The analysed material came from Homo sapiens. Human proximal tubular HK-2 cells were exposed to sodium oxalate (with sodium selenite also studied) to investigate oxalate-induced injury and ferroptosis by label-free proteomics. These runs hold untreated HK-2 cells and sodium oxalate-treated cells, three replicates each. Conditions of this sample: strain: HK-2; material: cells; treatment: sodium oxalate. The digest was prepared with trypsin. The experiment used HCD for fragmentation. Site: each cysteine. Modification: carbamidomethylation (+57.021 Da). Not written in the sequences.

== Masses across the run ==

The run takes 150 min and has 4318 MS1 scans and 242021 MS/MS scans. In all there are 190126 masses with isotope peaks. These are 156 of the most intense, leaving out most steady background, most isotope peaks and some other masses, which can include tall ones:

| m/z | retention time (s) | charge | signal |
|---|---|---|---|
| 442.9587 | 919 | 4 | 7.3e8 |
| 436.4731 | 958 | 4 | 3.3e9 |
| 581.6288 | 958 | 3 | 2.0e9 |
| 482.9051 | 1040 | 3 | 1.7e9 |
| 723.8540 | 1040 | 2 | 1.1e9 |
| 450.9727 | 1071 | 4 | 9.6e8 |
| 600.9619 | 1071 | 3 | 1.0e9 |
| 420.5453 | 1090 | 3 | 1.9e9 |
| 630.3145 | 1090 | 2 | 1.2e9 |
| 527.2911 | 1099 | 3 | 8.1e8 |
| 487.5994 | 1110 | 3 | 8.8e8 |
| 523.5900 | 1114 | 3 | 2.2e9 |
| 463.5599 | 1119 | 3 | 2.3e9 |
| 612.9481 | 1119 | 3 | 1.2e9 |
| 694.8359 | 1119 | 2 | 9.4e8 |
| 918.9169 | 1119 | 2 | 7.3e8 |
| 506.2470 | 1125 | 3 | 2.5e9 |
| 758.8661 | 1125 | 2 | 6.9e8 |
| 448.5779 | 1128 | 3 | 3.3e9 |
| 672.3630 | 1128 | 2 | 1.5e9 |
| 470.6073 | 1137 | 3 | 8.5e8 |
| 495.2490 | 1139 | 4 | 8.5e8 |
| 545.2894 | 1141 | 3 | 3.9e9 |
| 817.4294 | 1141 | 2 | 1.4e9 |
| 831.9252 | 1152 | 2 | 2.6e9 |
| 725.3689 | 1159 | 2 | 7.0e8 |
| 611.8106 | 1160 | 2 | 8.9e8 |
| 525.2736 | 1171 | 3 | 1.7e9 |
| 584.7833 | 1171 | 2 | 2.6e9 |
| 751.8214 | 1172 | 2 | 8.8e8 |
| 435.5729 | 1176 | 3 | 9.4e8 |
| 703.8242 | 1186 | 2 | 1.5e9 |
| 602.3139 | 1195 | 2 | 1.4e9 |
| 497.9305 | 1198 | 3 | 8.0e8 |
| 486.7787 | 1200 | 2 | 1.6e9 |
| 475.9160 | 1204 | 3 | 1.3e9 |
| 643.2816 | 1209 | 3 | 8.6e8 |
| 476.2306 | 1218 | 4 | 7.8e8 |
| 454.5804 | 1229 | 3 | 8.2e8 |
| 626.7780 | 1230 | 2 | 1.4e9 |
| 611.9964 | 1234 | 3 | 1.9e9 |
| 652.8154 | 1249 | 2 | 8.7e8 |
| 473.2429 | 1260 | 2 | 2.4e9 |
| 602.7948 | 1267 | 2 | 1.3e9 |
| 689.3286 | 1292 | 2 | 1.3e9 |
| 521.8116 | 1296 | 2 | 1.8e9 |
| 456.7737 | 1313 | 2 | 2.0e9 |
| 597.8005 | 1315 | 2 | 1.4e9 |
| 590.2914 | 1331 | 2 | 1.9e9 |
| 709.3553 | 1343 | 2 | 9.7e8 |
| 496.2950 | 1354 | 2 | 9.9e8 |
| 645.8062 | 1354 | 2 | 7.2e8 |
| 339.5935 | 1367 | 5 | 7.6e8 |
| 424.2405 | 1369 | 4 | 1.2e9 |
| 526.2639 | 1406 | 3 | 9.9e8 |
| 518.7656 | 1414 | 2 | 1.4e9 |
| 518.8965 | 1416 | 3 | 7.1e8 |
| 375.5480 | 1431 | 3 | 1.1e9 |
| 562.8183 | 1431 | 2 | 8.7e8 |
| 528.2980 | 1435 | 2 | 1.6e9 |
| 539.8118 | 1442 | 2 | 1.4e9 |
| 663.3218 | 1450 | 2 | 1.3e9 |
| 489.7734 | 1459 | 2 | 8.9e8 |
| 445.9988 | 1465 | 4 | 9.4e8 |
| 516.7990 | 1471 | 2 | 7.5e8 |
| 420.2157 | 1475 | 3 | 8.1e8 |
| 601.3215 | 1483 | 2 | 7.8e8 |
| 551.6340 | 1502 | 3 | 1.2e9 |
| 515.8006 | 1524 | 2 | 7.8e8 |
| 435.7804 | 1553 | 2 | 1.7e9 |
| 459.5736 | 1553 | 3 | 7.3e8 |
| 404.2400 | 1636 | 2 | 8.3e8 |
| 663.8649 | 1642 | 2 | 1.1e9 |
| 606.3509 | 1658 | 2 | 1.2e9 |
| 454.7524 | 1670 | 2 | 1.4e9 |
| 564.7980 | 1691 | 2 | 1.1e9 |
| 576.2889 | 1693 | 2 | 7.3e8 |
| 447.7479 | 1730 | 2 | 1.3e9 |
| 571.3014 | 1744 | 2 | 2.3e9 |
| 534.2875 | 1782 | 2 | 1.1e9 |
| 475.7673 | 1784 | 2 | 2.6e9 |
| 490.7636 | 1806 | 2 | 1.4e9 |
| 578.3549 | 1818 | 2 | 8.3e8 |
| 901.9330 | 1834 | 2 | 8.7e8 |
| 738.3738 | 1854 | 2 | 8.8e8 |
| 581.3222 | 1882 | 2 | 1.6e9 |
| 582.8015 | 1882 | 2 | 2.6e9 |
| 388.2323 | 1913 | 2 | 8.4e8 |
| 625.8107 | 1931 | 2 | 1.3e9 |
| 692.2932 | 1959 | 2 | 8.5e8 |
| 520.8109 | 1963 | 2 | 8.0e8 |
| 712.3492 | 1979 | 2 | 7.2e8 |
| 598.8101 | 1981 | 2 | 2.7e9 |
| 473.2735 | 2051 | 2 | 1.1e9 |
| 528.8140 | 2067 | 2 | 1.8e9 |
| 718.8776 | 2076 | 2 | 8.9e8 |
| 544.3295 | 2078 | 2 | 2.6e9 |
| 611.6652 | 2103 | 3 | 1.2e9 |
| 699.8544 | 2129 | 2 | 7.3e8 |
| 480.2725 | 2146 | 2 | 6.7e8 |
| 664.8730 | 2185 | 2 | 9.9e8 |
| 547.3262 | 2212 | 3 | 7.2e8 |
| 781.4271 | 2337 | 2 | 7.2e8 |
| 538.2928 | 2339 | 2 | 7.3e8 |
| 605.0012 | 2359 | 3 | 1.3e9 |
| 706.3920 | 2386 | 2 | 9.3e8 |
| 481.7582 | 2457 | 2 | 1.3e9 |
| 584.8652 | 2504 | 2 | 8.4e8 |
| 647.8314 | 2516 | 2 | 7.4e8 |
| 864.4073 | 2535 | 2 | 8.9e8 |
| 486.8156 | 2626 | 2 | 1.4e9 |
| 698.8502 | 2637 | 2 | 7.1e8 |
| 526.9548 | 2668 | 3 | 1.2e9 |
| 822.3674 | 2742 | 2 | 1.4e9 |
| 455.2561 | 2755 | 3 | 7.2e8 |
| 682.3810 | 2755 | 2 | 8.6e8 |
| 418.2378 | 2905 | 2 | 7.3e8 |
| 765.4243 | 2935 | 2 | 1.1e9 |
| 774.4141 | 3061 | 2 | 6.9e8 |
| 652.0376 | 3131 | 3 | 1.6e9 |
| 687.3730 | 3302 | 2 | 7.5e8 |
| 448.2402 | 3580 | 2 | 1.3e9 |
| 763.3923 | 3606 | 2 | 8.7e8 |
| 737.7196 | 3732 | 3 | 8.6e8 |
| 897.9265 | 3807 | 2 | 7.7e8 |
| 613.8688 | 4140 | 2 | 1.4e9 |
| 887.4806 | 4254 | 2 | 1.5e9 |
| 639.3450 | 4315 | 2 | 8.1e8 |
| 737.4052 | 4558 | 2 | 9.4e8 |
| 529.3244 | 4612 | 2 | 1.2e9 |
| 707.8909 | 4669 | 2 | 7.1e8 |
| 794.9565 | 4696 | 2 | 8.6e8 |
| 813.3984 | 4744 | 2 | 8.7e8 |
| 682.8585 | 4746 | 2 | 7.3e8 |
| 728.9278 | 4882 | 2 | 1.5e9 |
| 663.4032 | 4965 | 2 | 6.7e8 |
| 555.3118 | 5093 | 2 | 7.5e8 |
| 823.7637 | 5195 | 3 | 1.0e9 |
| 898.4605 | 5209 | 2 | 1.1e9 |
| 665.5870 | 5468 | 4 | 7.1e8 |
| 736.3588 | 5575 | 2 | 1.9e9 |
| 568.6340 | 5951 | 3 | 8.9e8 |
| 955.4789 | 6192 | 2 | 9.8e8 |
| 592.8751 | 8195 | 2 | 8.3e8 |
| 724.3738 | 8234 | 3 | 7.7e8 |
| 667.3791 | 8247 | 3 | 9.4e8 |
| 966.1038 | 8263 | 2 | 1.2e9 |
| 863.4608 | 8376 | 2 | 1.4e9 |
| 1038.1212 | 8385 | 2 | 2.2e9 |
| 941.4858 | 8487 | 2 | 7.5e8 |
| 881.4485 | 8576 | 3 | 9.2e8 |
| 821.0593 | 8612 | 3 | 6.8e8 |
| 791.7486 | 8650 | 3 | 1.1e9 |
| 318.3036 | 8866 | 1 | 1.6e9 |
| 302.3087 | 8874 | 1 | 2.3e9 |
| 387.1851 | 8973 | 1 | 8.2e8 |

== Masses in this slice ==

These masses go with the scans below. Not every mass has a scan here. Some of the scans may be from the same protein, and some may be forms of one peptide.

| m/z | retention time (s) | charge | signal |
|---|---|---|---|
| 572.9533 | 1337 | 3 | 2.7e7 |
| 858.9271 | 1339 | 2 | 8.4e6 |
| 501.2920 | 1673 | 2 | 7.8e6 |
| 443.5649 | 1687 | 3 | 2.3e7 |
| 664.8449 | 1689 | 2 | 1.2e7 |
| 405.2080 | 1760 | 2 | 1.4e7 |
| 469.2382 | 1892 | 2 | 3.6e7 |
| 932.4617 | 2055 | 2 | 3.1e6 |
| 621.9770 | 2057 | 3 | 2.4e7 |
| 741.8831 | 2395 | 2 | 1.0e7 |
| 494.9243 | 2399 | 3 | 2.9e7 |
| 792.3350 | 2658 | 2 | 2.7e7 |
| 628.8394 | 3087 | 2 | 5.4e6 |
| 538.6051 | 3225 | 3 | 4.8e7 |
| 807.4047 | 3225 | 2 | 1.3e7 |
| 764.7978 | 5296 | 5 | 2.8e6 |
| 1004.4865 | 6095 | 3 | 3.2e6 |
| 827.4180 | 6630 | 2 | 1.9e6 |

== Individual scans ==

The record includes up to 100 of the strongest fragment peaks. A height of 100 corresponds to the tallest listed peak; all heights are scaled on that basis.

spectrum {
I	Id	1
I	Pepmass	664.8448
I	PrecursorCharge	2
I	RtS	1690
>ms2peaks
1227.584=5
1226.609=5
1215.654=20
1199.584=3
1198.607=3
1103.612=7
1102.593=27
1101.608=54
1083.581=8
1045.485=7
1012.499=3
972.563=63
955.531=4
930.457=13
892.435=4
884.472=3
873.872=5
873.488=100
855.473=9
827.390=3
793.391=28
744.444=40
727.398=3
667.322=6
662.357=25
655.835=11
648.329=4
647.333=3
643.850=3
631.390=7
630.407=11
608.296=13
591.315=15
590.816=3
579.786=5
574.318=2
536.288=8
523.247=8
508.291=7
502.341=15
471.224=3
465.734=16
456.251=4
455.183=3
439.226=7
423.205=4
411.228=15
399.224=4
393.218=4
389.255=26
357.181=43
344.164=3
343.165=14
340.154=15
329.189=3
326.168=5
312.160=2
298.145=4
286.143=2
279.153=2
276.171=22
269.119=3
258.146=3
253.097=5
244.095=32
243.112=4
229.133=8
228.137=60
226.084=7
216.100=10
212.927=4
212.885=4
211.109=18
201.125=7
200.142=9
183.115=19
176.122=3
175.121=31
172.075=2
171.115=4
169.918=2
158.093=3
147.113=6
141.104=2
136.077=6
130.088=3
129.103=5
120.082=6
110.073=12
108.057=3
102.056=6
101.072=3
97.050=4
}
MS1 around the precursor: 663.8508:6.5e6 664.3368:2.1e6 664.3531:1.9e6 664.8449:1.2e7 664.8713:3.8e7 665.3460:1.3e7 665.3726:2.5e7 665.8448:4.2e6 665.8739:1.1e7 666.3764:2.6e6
Proposed sequence: LGLDHMASSIER - very high
Peak assignments:
| m/z | ion |
|---|---|
| 175.121 | y1 |
| 793.391 | y7 |
| 662.357 | y6 |
| 465.734 | y8 2+ |
| 591.315 | y5 |
| 608.296 | y11 2+ |
| 930.457 | y8 |
| 110.073 | immonium H |
| 655.835 | prec-H2O 2+ |
| 523.247 | y9 2+ |
| 536.288 | b5 |
| 1045.485 | y9 |
| 508.291 | a5 |
| 102.056 | immonium E |
| 667.322 | b6 |
| 579.786 | y10 2+ |
| 171.115 | b2 |
| 399.224 | b4 |
| 176.122 | y1 iso1 |
| 158.093 | y1-NH3 |

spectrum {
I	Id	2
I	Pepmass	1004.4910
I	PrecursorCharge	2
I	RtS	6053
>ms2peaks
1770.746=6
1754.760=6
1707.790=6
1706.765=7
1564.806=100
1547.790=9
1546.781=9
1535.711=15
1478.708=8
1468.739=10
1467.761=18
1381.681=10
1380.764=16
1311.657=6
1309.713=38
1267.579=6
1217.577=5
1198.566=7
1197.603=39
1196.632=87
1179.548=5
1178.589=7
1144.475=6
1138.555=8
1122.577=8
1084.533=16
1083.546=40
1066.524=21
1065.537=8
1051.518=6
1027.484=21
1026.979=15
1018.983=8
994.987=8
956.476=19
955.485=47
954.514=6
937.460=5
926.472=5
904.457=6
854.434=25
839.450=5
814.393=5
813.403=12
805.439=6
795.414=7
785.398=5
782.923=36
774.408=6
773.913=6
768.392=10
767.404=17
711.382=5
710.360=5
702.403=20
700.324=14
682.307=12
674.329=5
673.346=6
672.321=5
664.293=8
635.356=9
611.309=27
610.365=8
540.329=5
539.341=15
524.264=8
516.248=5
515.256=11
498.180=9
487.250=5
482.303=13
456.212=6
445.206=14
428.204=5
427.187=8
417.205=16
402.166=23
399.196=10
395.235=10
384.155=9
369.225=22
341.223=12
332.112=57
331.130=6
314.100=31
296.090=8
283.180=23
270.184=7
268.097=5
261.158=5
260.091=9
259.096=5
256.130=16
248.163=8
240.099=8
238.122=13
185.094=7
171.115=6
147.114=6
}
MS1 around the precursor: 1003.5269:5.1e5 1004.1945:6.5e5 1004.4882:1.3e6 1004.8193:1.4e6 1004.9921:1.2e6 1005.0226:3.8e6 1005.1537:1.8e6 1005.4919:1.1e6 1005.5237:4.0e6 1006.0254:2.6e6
Proposed sequence: GMGNIGPAGMGMEGIGFGINK - low
Peak assignments:
| m/z | ion |
|---|---|
| 1535.711 | y16 |
| 1381.681 | y14 |
| 768.392 | y16 2+ |
| 635.356 | y6 |
| 1478.708 | y15 |
| 1122.577 | y11 |
| 524.264 | y10-H2O 2+ |
| 1065.537 | y10 |
| 147.114 | y1 |
| 261.158 | y2 |

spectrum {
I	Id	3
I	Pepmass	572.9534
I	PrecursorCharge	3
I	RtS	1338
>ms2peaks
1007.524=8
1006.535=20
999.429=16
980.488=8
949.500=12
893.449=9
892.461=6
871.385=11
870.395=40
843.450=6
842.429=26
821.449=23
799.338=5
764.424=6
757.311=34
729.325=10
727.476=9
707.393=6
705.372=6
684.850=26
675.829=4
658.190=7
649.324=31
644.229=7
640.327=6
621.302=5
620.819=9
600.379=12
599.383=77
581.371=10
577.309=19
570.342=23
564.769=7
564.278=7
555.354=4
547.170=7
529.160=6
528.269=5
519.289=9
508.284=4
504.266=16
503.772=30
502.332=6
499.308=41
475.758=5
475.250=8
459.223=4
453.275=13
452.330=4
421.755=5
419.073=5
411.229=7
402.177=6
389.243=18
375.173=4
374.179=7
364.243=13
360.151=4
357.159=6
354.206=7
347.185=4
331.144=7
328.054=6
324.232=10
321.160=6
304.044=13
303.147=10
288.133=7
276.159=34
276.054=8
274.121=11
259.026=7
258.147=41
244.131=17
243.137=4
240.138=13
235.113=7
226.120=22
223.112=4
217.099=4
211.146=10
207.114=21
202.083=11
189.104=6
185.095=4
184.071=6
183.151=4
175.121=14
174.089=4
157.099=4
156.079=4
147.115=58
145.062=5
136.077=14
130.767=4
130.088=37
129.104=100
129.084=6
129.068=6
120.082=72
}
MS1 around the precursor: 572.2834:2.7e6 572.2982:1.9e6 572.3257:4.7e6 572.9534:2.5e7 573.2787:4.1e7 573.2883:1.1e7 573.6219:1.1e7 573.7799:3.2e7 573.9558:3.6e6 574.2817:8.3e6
Proposed sequence: GGSFAGSFGGAGGHAPGVAR - very high
Peak assignments:
| m/z | ion |
|---|---|
| 120.082 | immonium F |
| 499.308 | y5 |
| 649.324 | y15 2+ |
| 503.772 | y12 2+ |
| 684.850 | y16 2+ |
| 821.449 | y9 |
| 570.342 | y6 |
| 226.120 | int. APG |
| 1006.535 | y12 |
| 577.309 | y13 2+ |
| 175.121 | y1 |
| 949.500 | y11 |
| 202.083 | b3 |
| 620.819 | y14 2+ |
| 475.250 | y11 2+ |
| 354.206 | y7 2+ |
| 331.144 | b4-H2O |
| 411.229 | y9 2+ |
| 640.327 | y15-H2O 2+ |
| 402.177 | b5-H2O |
| 707.393 | y7 |
| 184.071 | b3-H2O |
| 892.461 | y10 |
| 764.424 | y8 |
| 675.829 | y16-H2O 2+ |
| 174.089 | a3 |

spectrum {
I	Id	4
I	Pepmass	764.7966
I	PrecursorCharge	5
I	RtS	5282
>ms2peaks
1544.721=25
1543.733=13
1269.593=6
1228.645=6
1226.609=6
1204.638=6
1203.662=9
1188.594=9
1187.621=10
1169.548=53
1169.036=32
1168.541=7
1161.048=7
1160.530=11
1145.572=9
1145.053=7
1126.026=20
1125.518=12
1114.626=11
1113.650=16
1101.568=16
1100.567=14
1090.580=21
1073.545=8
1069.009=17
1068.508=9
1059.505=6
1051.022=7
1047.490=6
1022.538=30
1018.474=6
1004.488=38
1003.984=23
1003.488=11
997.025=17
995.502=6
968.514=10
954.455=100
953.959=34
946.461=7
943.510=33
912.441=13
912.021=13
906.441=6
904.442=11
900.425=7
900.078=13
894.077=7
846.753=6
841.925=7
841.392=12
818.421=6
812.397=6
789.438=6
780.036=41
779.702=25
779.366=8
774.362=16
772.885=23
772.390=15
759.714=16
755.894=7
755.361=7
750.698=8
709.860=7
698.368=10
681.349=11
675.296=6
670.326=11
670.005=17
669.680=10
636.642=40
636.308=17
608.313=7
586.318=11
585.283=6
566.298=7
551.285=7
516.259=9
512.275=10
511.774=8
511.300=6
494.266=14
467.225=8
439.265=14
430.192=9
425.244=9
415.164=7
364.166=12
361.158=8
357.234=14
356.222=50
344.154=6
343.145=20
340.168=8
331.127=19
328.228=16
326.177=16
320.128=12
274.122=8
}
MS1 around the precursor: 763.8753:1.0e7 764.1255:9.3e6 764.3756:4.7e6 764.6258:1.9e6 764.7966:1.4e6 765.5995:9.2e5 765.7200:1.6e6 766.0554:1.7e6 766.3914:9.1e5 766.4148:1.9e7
Proposed sequence: GDFFPPERPQQLPHGLGGIGMGLGPGGQPIDAN(deam)HLNK - low or GDFFPPERPQQLPHGLGGIGMGLGPGGQPIDANHLN(deam)K - very low
Peak assignments (best match):
| m/z | ion |
|---|---|
| 1022.538 | y9 |
| 494.266 | y4-NH3 |
| 320.128 | b3 |
| 681.349 | y13 2+ |
| 511.774 | y9 2+ |
| 1145.053 | b22 2+ |
| 709.860 | y14 2+ |
| 946.461 | b8 |
| 1051.022 | b20 2+ |
| 1204.638 | y25 2+ |
| 511.300 | y4 |
| 812.397 | y7 |

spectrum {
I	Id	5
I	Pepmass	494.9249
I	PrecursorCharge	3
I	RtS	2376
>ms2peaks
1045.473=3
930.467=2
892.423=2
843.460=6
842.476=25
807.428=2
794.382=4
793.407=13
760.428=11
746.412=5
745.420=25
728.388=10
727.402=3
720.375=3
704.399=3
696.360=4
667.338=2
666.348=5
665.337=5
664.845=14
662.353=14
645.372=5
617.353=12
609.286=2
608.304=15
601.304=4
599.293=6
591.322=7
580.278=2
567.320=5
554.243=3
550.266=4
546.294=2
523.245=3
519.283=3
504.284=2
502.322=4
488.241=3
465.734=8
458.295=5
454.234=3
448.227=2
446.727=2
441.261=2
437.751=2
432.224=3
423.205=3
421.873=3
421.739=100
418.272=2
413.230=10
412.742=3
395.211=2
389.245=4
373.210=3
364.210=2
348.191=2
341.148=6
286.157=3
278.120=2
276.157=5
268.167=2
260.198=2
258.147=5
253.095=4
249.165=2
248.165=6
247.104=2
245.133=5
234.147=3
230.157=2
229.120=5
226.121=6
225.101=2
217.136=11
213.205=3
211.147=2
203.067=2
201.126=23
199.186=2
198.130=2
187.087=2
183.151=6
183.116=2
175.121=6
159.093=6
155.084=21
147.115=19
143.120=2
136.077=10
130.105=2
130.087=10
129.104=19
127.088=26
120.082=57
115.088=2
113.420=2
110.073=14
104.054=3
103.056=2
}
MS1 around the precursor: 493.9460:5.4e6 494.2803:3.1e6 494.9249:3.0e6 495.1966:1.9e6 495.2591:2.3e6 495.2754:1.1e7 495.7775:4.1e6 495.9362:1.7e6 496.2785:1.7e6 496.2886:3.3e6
Against scan 1, this peptide measures about 154.08 Da heavier. Recurring here: that scan's y5, y6, y7, y8, y8 2+, y9, y9 2+ and y11 2+.
Proposed sequence: GPLGLDHMASSIER - very high
Peak assignments:
| m/z | ion |
|---|---|
| 127.088 | a2 |
| 155.084 | b2 |
| 608.304 | y11 2+ |
| 110.073 | immonium H |
| 664.845 | y12 2+ |
| 662.353 | y6 |
| 793.407 | y7 |
| 465.734 | y8 2+ |
| 591.322 | y5 |
| 175.121 | y1 |
| 599.293 | y11-H2O 2+ |
| 523.245 | y9 2+ |
| 104.054 | immonium M |
| 423.205 | int. GLDH |
| 1045.473 | y9 |
| 286.157 | y2-H2O |
| 504.284 | y4 |
| 268.167 | b3 |
| 930.467 | y8 |
| 446.727 | b9 2+ |

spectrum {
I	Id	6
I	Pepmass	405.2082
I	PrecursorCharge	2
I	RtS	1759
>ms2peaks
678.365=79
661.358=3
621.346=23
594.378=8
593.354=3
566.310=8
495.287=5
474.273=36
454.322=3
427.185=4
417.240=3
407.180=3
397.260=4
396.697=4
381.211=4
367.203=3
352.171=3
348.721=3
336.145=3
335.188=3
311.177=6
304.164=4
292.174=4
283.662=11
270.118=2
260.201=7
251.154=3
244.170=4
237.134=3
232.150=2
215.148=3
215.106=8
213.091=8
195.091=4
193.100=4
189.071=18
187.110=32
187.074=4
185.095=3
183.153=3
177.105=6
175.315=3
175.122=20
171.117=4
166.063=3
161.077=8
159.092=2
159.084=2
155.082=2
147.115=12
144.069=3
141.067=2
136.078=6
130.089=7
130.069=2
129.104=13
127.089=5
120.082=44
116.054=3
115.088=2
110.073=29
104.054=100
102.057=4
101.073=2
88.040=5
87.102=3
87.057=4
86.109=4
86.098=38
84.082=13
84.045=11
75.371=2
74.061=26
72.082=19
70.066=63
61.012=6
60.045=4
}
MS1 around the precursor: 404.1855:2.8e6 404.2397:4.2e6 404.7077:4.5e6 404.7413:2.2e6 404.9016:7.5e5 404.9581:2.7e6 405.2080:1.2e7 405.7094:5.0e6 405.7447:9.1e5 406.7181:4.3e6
Proposed sequence: MGFGLER - very high
Peak assignments:
| m/z | ion |
|---|---|
| 104.054 | immonium M |
| 678.365 | y6 |
| 120.082 | immonium F |
| 86.098 | immonium L/I |
| 474.273 | y4 |
| 621.346 | y5 |
| 175.122 | y1 |
| 189.071 | b2 |
| 84.045 | immonium E-H2O |
| 161.077 | a2 |
| 311.177 | y5 2+ |
| 304.164 | y2 |
| 396.697 | prec-NH3 2+ |
| 102.057 | immonium E |
| 171.117 | int. GL |
| 417.240 | y3 |
| 336.145 | b3 |
| 87.102 | immonium L/I iso1 |

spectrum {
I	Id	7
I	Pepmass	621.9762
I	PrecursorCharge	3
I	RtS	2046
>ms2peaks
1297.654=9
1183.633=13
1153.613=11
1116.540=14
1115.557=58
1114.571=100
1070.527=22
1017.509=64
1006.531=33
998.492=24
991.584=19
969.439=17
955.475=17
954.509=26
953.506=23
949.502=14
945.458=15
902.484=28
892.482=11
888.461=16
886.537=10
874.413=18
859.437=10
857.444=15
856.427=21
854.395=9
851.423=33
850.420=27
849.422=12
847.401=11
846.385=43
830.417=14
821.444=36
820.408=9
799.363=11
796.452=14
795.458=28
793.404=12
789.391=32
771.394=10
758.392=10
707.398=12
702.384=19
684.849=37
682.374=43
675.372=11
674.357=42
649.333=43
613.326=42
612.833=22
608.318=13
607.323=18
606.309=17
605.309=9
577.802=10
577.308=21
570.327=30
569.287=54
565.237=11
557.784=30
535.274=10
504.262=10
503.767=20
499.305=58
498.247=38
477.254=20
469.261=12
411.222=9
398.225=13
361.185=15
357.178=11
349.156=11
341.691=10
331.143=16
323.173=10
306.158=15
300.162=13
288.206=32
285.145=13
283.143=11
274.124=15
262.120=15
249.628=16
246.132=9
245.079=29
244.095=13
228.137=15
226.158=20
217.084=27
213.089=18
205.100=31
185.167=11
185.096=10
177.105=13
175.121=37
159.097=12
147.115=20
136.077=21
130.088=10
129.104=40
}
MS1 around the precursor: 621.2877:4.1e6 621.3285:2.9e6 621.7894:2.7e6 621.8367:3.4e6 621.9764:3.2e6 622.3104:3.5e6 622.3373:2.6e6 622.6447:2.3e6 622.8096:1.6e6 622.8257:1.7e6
Relative to scan 3, the neutral mass is about 147.07 Da heavier. The peaks in common include that scan's y9 2+, y10, y11, y12, y12 2+, y13 2+, y15 2+ and y16 2+. Moved by the same mass: that scan's b3 to 349.156 (b4 here).
Proposed sequence: FGGSFAGSFGGAGGHAPGVAR - very high
Peak assignments:
| m/z | ion |
|---|---|
| 499.305 | y5 |
| 649.333 | y15 2+ |
| 684.849 | y16 2+ |
| 175.121 | y1 |
| 821.444 | y9 |
| 1006.531 | y12 |
| 205.100 | b2 |
| 850.420 | y20-NH3 2+ |
| 577.308 | y13 2+ |
| 503.767 | y12 2+ |
| 331.143 | b4-H2O |
| 306.158 | int. HAP |
| 228.137 | int. GVA |
| 262.120 | b3 |
| 949.502 | y11 |
| 830.417 | y19 2+ |
| 177.105 | a2 |
| 707.398 | y7 |
| 892.482 | y10 |
| 349.156 | b4 |
| 1153.613 | y13 |
| 758.392 | y17 2+ |
| 1297.654 | y15 |
| 411.222 | y9 2+ |

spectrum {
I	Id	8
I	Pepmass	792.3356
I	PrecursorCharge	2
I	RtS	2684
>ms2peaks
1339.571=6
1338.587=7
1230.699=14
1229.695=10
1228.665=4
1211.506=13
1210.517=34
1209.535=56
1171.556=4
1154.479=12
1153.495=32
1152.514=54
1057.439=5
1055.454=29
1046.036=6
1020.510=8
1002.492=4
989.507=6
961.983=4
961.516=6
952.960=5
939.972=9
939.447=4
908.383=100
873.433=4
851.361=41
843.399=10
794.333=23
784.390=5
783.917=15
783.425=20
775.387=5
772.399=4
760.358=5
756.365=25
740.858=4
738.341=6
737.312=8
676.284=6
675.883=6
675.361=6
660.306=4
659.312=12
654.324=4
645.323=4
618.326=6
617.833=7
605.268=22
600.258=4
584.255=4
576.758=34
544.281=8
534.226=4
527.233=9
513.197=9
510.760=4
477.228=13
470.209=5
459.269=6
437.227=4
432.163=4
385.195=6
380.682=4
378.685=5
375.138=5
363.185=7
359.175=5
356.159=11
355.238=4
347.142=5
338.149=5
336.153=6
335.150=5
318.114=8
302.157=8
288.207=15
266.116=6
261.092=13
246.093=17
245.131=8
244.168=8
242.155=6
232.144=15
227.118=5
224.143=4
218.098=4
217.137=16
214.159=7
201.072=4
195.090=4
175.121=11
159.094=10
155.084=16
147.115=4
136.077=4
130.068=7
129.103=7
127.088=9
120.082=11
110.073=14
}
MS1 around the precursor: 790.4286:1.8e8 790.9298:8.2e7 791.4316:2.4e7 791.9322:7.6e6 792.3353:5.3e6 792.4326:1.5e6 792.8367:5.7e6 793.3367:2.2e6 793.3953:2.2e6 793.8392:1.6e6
Proposed sequence: GGMEGPFGGGMENMGR - very high
Peak assignments:
| m/z | ion |
|---|---|
| 908.383 | y9 |
| 1209.535 | y12 |
| 1152.514 | y11 |
| 851.361 | y8 |
| 576.758 | y11 2+ |
| 1055.454 | y10 |
| 794.333 | y7 |
| 605.268 | y12 2+ |
| 246.093 | b3 |
| 217.137 | int. PF-CO |
| 155.084 | int. GP |
| 232.144 | y2 |
| 261.092 | int. ME |
| 477.228 | y4 |
| 175.121 | y1 |
| 120.082 | immonium F |
| 127.088 | int. GP-CO |
| 318.114 | int. GME |
| 245.131 | int. PF |
| 737.312 | y6 |
| 363.185 | y3 |
| 1338.587 | y13 |
| 676.284 | b7 |
| 347.142 | a4 |
| 359.175 | int. GPFG |
| 375.138 | b4 |
| 432.163 | b5 |
| 218.098 | a3 |

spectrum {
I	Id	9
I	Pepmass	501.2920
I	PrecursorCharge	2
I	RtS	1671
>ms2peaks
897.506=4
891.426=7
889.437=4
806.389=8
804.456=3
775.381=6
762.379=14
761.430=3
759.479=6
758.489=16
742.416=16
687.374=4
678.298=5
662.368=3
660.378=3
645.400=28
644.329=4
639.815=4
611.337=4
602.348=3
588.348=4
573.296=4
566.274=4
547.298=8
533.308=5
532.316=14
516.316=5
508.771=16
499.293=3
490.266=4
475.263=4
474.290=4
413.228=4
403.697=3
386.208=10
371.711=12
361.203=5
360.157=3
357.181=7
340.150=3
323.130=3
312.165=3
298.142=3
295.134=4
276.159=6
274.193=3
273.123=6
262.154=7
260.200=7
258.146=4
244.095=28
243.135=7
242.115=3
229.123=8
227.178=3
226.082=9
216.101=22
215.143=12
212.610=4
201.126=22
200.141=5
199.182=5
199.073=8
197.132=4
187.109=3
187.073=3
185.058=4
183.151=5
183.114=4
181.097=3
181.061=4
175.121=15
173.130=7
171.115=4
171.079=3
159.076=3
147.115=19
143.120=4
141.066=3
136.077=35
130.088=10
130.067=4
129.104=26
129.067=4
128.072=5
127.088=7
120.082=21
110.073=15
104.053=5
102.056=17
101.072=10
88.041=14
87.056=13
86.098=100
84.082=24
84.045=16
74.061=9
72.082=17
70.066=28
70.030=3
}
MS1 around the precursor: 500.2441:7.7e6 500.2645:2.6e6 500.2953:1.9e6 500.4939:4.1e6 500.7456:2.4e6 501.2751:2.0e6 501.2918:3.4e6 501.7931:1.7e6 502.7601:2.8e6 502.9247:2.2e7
Proposed sequence: NEILSNALK - very high
Peak assignments:
| m/z | ion |
|---|---|
| 86.098 | immonium L/I |
| 645.400 | y6 |
| 244.095 | b2 |
| 129.104 | y1-H2O |
| 84.082 | immonium K-NH3 |
| 216.101 | a2 |
| 147.115 | y1 |
| 102.056 | immonium E |
| 758.489 | y7 |
| 84.045 | immonium E-H2O |
| 532.316 | y5 |
| 87.056 | a1 |
| 130.088 | y1-NH3 |
| 386.208 | int. LSNA |
| 226.082 | b2-H2O |
| 260.200 | y2 |
| 357.181 | b3 |
| 273.123 | int. SNA |
| 258.146 | y5-NH3 2+ |
| 340.150 | b3-NH3 |

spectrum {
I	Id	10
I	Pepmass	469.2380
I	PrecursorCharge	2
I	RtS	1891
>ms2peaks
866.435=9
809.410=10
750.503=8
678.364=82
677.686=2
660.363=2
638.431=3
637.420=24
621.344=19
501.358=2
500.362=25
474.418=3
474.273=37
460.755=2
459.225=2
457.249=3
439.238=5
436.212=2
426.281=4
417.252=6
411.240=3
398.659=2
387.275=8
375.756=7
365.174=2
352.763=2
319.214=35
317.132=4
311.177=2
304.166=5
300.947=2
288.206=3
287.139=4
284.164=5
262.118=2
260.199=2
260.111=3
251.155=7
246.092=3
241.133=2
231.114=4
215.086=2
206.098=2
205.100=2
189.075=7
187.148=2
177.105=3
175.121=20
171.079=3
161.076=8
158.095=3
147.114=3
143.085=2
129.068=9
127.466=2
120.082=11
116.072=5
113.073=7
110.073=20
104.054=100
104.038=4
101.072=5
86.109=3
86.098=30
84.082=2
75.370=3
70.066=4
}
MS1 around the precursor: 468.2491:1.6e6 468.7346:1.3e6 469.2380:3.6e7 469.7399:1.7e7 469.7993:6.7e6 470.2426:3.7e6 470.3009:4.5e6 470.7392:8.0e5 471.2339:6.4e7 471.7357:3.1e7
Against scan 6, the neutral mass is about 128.06 Da heavier. Shared peaks include that scan's y1, y2, y4, y5, y5 2+ and y6. Moved by the same mass: scan 6's b2 to 317.132 (b4 here).
Proposed sequence: AGMGFGLER - very high
Peak assignments:
| m/z | ion |
|---|---|
| 104.054 | immonium M |
| 678.364 | y6 |
| 474.273 | y4 |
| 86.098 | immonium L/I |
| 175.121 | y1 |
| 621.344 | y5 |
| 120.082 | immonium F |
| 809.410 | y7 |
| 866.435 | y8 |
| 129.068 | b2 |
| 417.252 | y3 |
| 304.166 | y2 |
| 101.072 | a2 |
| 317.132 | b4 |
| 287.139 | y2-NH3 |
| 260.111 | b3 |
| 457.249 | y4-NH3 |
| 158.095 | y1-NH3 |
| 177.105 | int. GF-CO |
| 311.177 | y5 2+ |
| 660.363 | y6-H2O |
| 205.100 | int. GF |

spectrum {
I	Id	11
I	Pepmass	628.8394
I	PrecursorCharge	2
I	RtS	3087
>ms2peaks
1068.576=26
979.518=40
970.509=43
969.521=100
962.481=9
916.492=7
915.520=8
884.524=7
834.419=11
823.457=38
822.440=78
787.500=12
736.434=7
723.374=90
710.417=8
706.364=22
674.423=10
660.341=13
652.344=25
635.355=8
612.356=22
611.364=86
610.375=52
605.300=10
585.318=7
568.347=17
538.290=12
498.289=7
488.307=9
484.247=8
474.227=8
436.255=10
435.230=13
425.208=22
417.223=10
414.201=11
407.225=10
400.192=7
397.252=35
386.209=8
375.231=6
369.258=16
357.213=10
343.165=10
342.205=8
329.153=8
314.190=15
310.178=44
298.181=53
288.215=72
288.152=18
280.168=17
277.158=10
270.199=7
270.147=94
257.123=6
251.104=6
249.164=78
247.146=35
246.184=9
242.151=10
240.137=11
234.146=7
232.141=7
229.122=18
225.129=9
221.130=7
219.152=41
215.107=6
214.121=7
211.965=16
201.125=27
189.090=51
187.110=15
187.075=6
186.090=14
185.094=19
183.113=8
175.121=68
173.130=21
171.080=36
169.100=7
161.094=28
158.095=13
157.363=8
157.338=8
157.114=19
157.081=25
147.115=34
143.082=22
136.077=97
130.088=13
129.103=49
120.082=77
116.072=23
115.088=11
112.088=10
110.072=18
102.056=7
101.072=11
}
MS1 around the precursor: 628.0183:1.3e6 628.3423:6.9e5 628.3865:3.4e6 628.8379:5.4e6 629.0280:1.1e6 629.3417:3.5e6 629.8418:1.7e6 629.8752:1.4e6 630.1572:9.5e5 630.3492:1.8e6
Proposed sequence: STVFVANLDYK - very high
Peak assignments:
| m/z | ion |
|---|---|
| 969.521 | y8 |
| 136.077 | immonium Y |
| 270.147 | b3-H2O |
| 723.374 | y6 |
| 822.440 | y7 |
| 120.082 | immonium F |
| 189.090 | b2 |
| 129.103 | y1-H2O |
| 310.178 | y2 |
| 171.080 | b2-H2O |
| 147.115 | y1 |
| 161.094 | a2 |
| 1068.576 | y9 |
| 652.344 | y5 |
| 425.208 | y3 |
| 288.152 | b3 |
| 130.088 | y1-NH3 |
| 435.230 | b4 |
| 538.290 | y4 |
| 414.201 | int. ANLD |
| 417.223 | b4-H2O |
| 343.165 | int. NLD |
| 585.318 | y10 2+ |

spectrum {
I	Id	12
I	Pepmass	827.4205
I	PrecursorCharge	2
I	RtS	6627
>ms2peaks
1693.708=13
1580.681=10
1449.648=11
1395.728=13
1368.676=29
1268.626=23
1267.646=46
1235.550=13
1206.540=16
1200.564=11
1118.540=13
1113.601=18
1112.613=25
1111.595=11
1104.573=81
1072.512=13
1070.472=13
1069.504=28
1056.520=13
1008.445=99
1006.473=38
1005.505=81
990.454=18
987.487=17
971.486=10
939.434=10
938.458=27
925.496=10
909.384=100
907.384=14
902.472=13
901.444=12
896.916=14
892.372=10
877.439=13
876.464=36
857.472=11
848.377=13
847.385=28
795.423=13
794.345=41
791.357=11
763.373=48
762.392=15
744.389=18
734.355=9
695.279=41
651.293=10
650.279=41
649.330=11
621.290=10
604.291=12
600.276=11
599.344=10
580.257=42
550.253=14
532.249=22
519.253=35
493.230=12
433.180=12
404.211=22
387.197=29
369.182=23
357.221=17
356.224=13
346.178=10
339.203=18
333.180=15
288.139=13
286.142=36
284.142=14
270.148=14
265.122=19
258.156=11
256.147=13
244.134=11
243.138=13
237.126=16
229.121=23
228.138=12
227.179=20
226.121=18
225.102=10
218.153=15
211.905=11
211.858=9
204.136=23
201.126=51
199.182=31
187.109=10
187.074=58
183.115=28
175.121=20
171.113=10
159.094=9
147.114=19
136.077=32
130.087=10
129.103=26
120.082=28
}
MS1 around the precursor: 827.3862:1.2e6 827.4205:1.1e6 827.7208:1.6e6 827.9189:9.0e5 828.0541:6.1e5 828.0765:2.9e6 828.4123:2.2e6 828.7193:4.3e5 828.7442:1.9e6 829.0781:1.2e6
Proposed sequence: GEVTYVELLMDAEGK - very high
Peak assignments:
| m/z | ion |
|---|---|
| 1104.573 | y10 |
| 1005.505 | y9 |
| 187.074 | b2 |
| 763.373 | y7 |
| 1267.646 | y11 |
| 650.279 | y6 |
| 286.142 | b3 |
| 876.464 | y8 |
| 519.253 | y5 |
| 136.077 | immonium Y |
| 1368.676 | y12 |
| 387.197 | b4 |
| 129.103 | y1-H2O |
| 369.182 | b4-H2O |
| 204.136 | y2 |
| 404.211 | y4 |
| 532.249 | b5-H2O |
| 147.114 | y1 |
| 987.487 | y9-H2O |
| 333.180 | y3 |
| 550.253 | b5 |
| 356.224 | int. ELL |
| 649.330 | b6 |
| 187.109 | y2-NH3 |
| 130.087 | y1-NH3 |

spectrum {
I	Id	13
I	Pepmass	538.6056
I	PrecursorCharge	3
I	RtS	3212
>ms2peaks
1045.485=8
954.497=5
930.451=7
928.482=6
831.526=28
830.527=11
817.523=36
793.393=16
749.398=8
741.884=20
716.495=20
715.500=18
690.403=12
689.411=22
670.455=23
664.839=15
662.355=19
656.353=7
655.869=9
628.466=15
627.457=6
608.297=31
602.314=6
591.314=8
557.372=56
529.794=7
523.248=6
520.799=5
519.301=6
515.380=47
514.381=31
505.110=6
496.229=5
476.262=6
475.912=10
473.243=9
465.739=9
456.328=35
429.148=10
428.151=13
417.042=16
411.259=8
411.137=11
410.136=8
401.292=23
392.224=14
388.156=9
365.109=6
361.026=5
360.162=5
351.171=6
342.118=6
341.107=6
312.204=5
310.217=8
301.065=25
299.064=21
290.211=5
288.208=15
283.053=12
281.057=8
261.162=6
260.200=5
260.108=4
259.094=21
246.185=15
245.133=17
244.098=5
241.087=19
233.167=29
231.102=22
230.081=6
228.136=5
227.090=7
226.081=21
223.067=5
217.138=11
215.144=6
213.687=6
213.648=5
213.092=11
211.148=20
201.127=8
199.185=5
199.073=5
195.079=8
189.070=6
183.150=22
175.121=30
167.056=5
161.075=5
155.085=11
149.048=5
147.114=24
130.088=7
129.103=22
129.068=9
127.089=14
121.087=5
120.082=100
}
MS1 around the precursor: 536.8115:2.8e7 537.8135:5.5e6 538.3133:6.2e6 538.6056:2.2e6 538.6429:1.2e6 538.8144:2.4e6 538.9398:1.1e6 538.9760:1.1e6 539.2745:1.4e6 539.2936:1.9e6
Against scan 5, this peptide measures about 131.04 Da heavier. Recurring here: scan 5's y5, y6, y7, y8, y9, y9 2+, y11 2+ and y12 2+.
Proposed sequence: MGPLGLDHMASSIER - high
Peak assignments:
| m/z | ion |
|---|---|
| 608.297 | y11 2+ |
| 175.121 | y1 |
| 741.884 | y14 2+ |
| 662.355 | y6 |
| 793.393 | y7 |
| 664.839 | y12 2+ |
| 475.912 | y13 3+ |
| 1045.485 | y9 |
| 591.314 | y5 |
| 930.451 | y8 |
| 523.248 | y9 2+ |
| 189.070 | b2 |
| 161.075 | a2 |

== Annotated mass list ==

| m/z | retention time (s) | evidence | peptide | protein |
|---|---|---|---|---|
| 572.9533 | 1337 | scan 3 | GGSFAGSFGGAGGHAPGVAR | HNRNPM |
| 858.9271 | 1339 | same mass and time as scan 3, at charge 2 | GGSFAGSFGGAGGHAPGVAR | HNRNPM |
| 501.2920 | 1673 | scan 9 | NEILSNALK | HNRNPM |
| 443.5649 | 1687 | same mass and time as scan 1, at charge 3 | LGLDHMASSIER | HNRNPM |
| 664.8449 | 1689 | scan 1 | LGLDHMASSIER | HNRNPM |
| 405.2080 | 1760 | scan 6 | MGFGLER | HNRNPM |
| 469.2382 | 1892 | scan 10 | AGMGFGLER | HNRNPM |
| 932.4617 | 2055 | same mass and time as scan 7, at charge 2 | FGGSFAGSFGGAGGHAPGVAR | HNRNPM |
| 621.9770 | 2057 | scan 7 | FGGSFAGSFGGAGGHAPGVAR | HNRNPM |
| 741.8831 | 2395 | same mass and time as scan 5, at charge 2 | GPLGLDHMASSIER | HNRNPM |
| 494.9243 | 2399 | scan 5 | GPLGLDHMASSIER | HNRNPM |
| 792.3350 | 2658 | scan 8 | GGMEGPFGGGMENMGR | HNRNPM |
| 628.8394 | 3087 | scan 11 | STVFVANLDYK | HNRNPM |
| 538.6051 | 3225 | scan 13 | MGPLGLDHMASSIER | HNRNPM |
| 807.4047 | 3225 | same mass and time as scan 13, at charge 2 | MGPLGLDHMASSIER | HNRNPM |
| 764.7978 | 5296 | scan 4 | GDFFPPERPQQLPHGLGGIGMGLGPGGQPIDAN(deam)HLNK (only a guess) | HNRNPM, if the peptide is right |
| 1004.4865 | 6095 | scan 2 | GMGNIGPAGMGMEGIGFGINK (uncertain) | HNRNPM, if the peptide is right |
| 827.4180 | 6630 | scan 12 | GEVTYVELLMDAEGK | HNRNPM |

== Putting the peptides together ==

- Scans 1, 3, 5, 6, 7, 8, 9, 10, 11, 12 and 13: 11 peptides of Heterogeneous nuclear ribonucleoprotein M (HNRNPM, P52272). These scans cover residues 96-110, 204-214, 347-362, 373-381, 457-471, 488-496 and 630-650 of its 730 residues. Scans 2 and 4 may belong here too.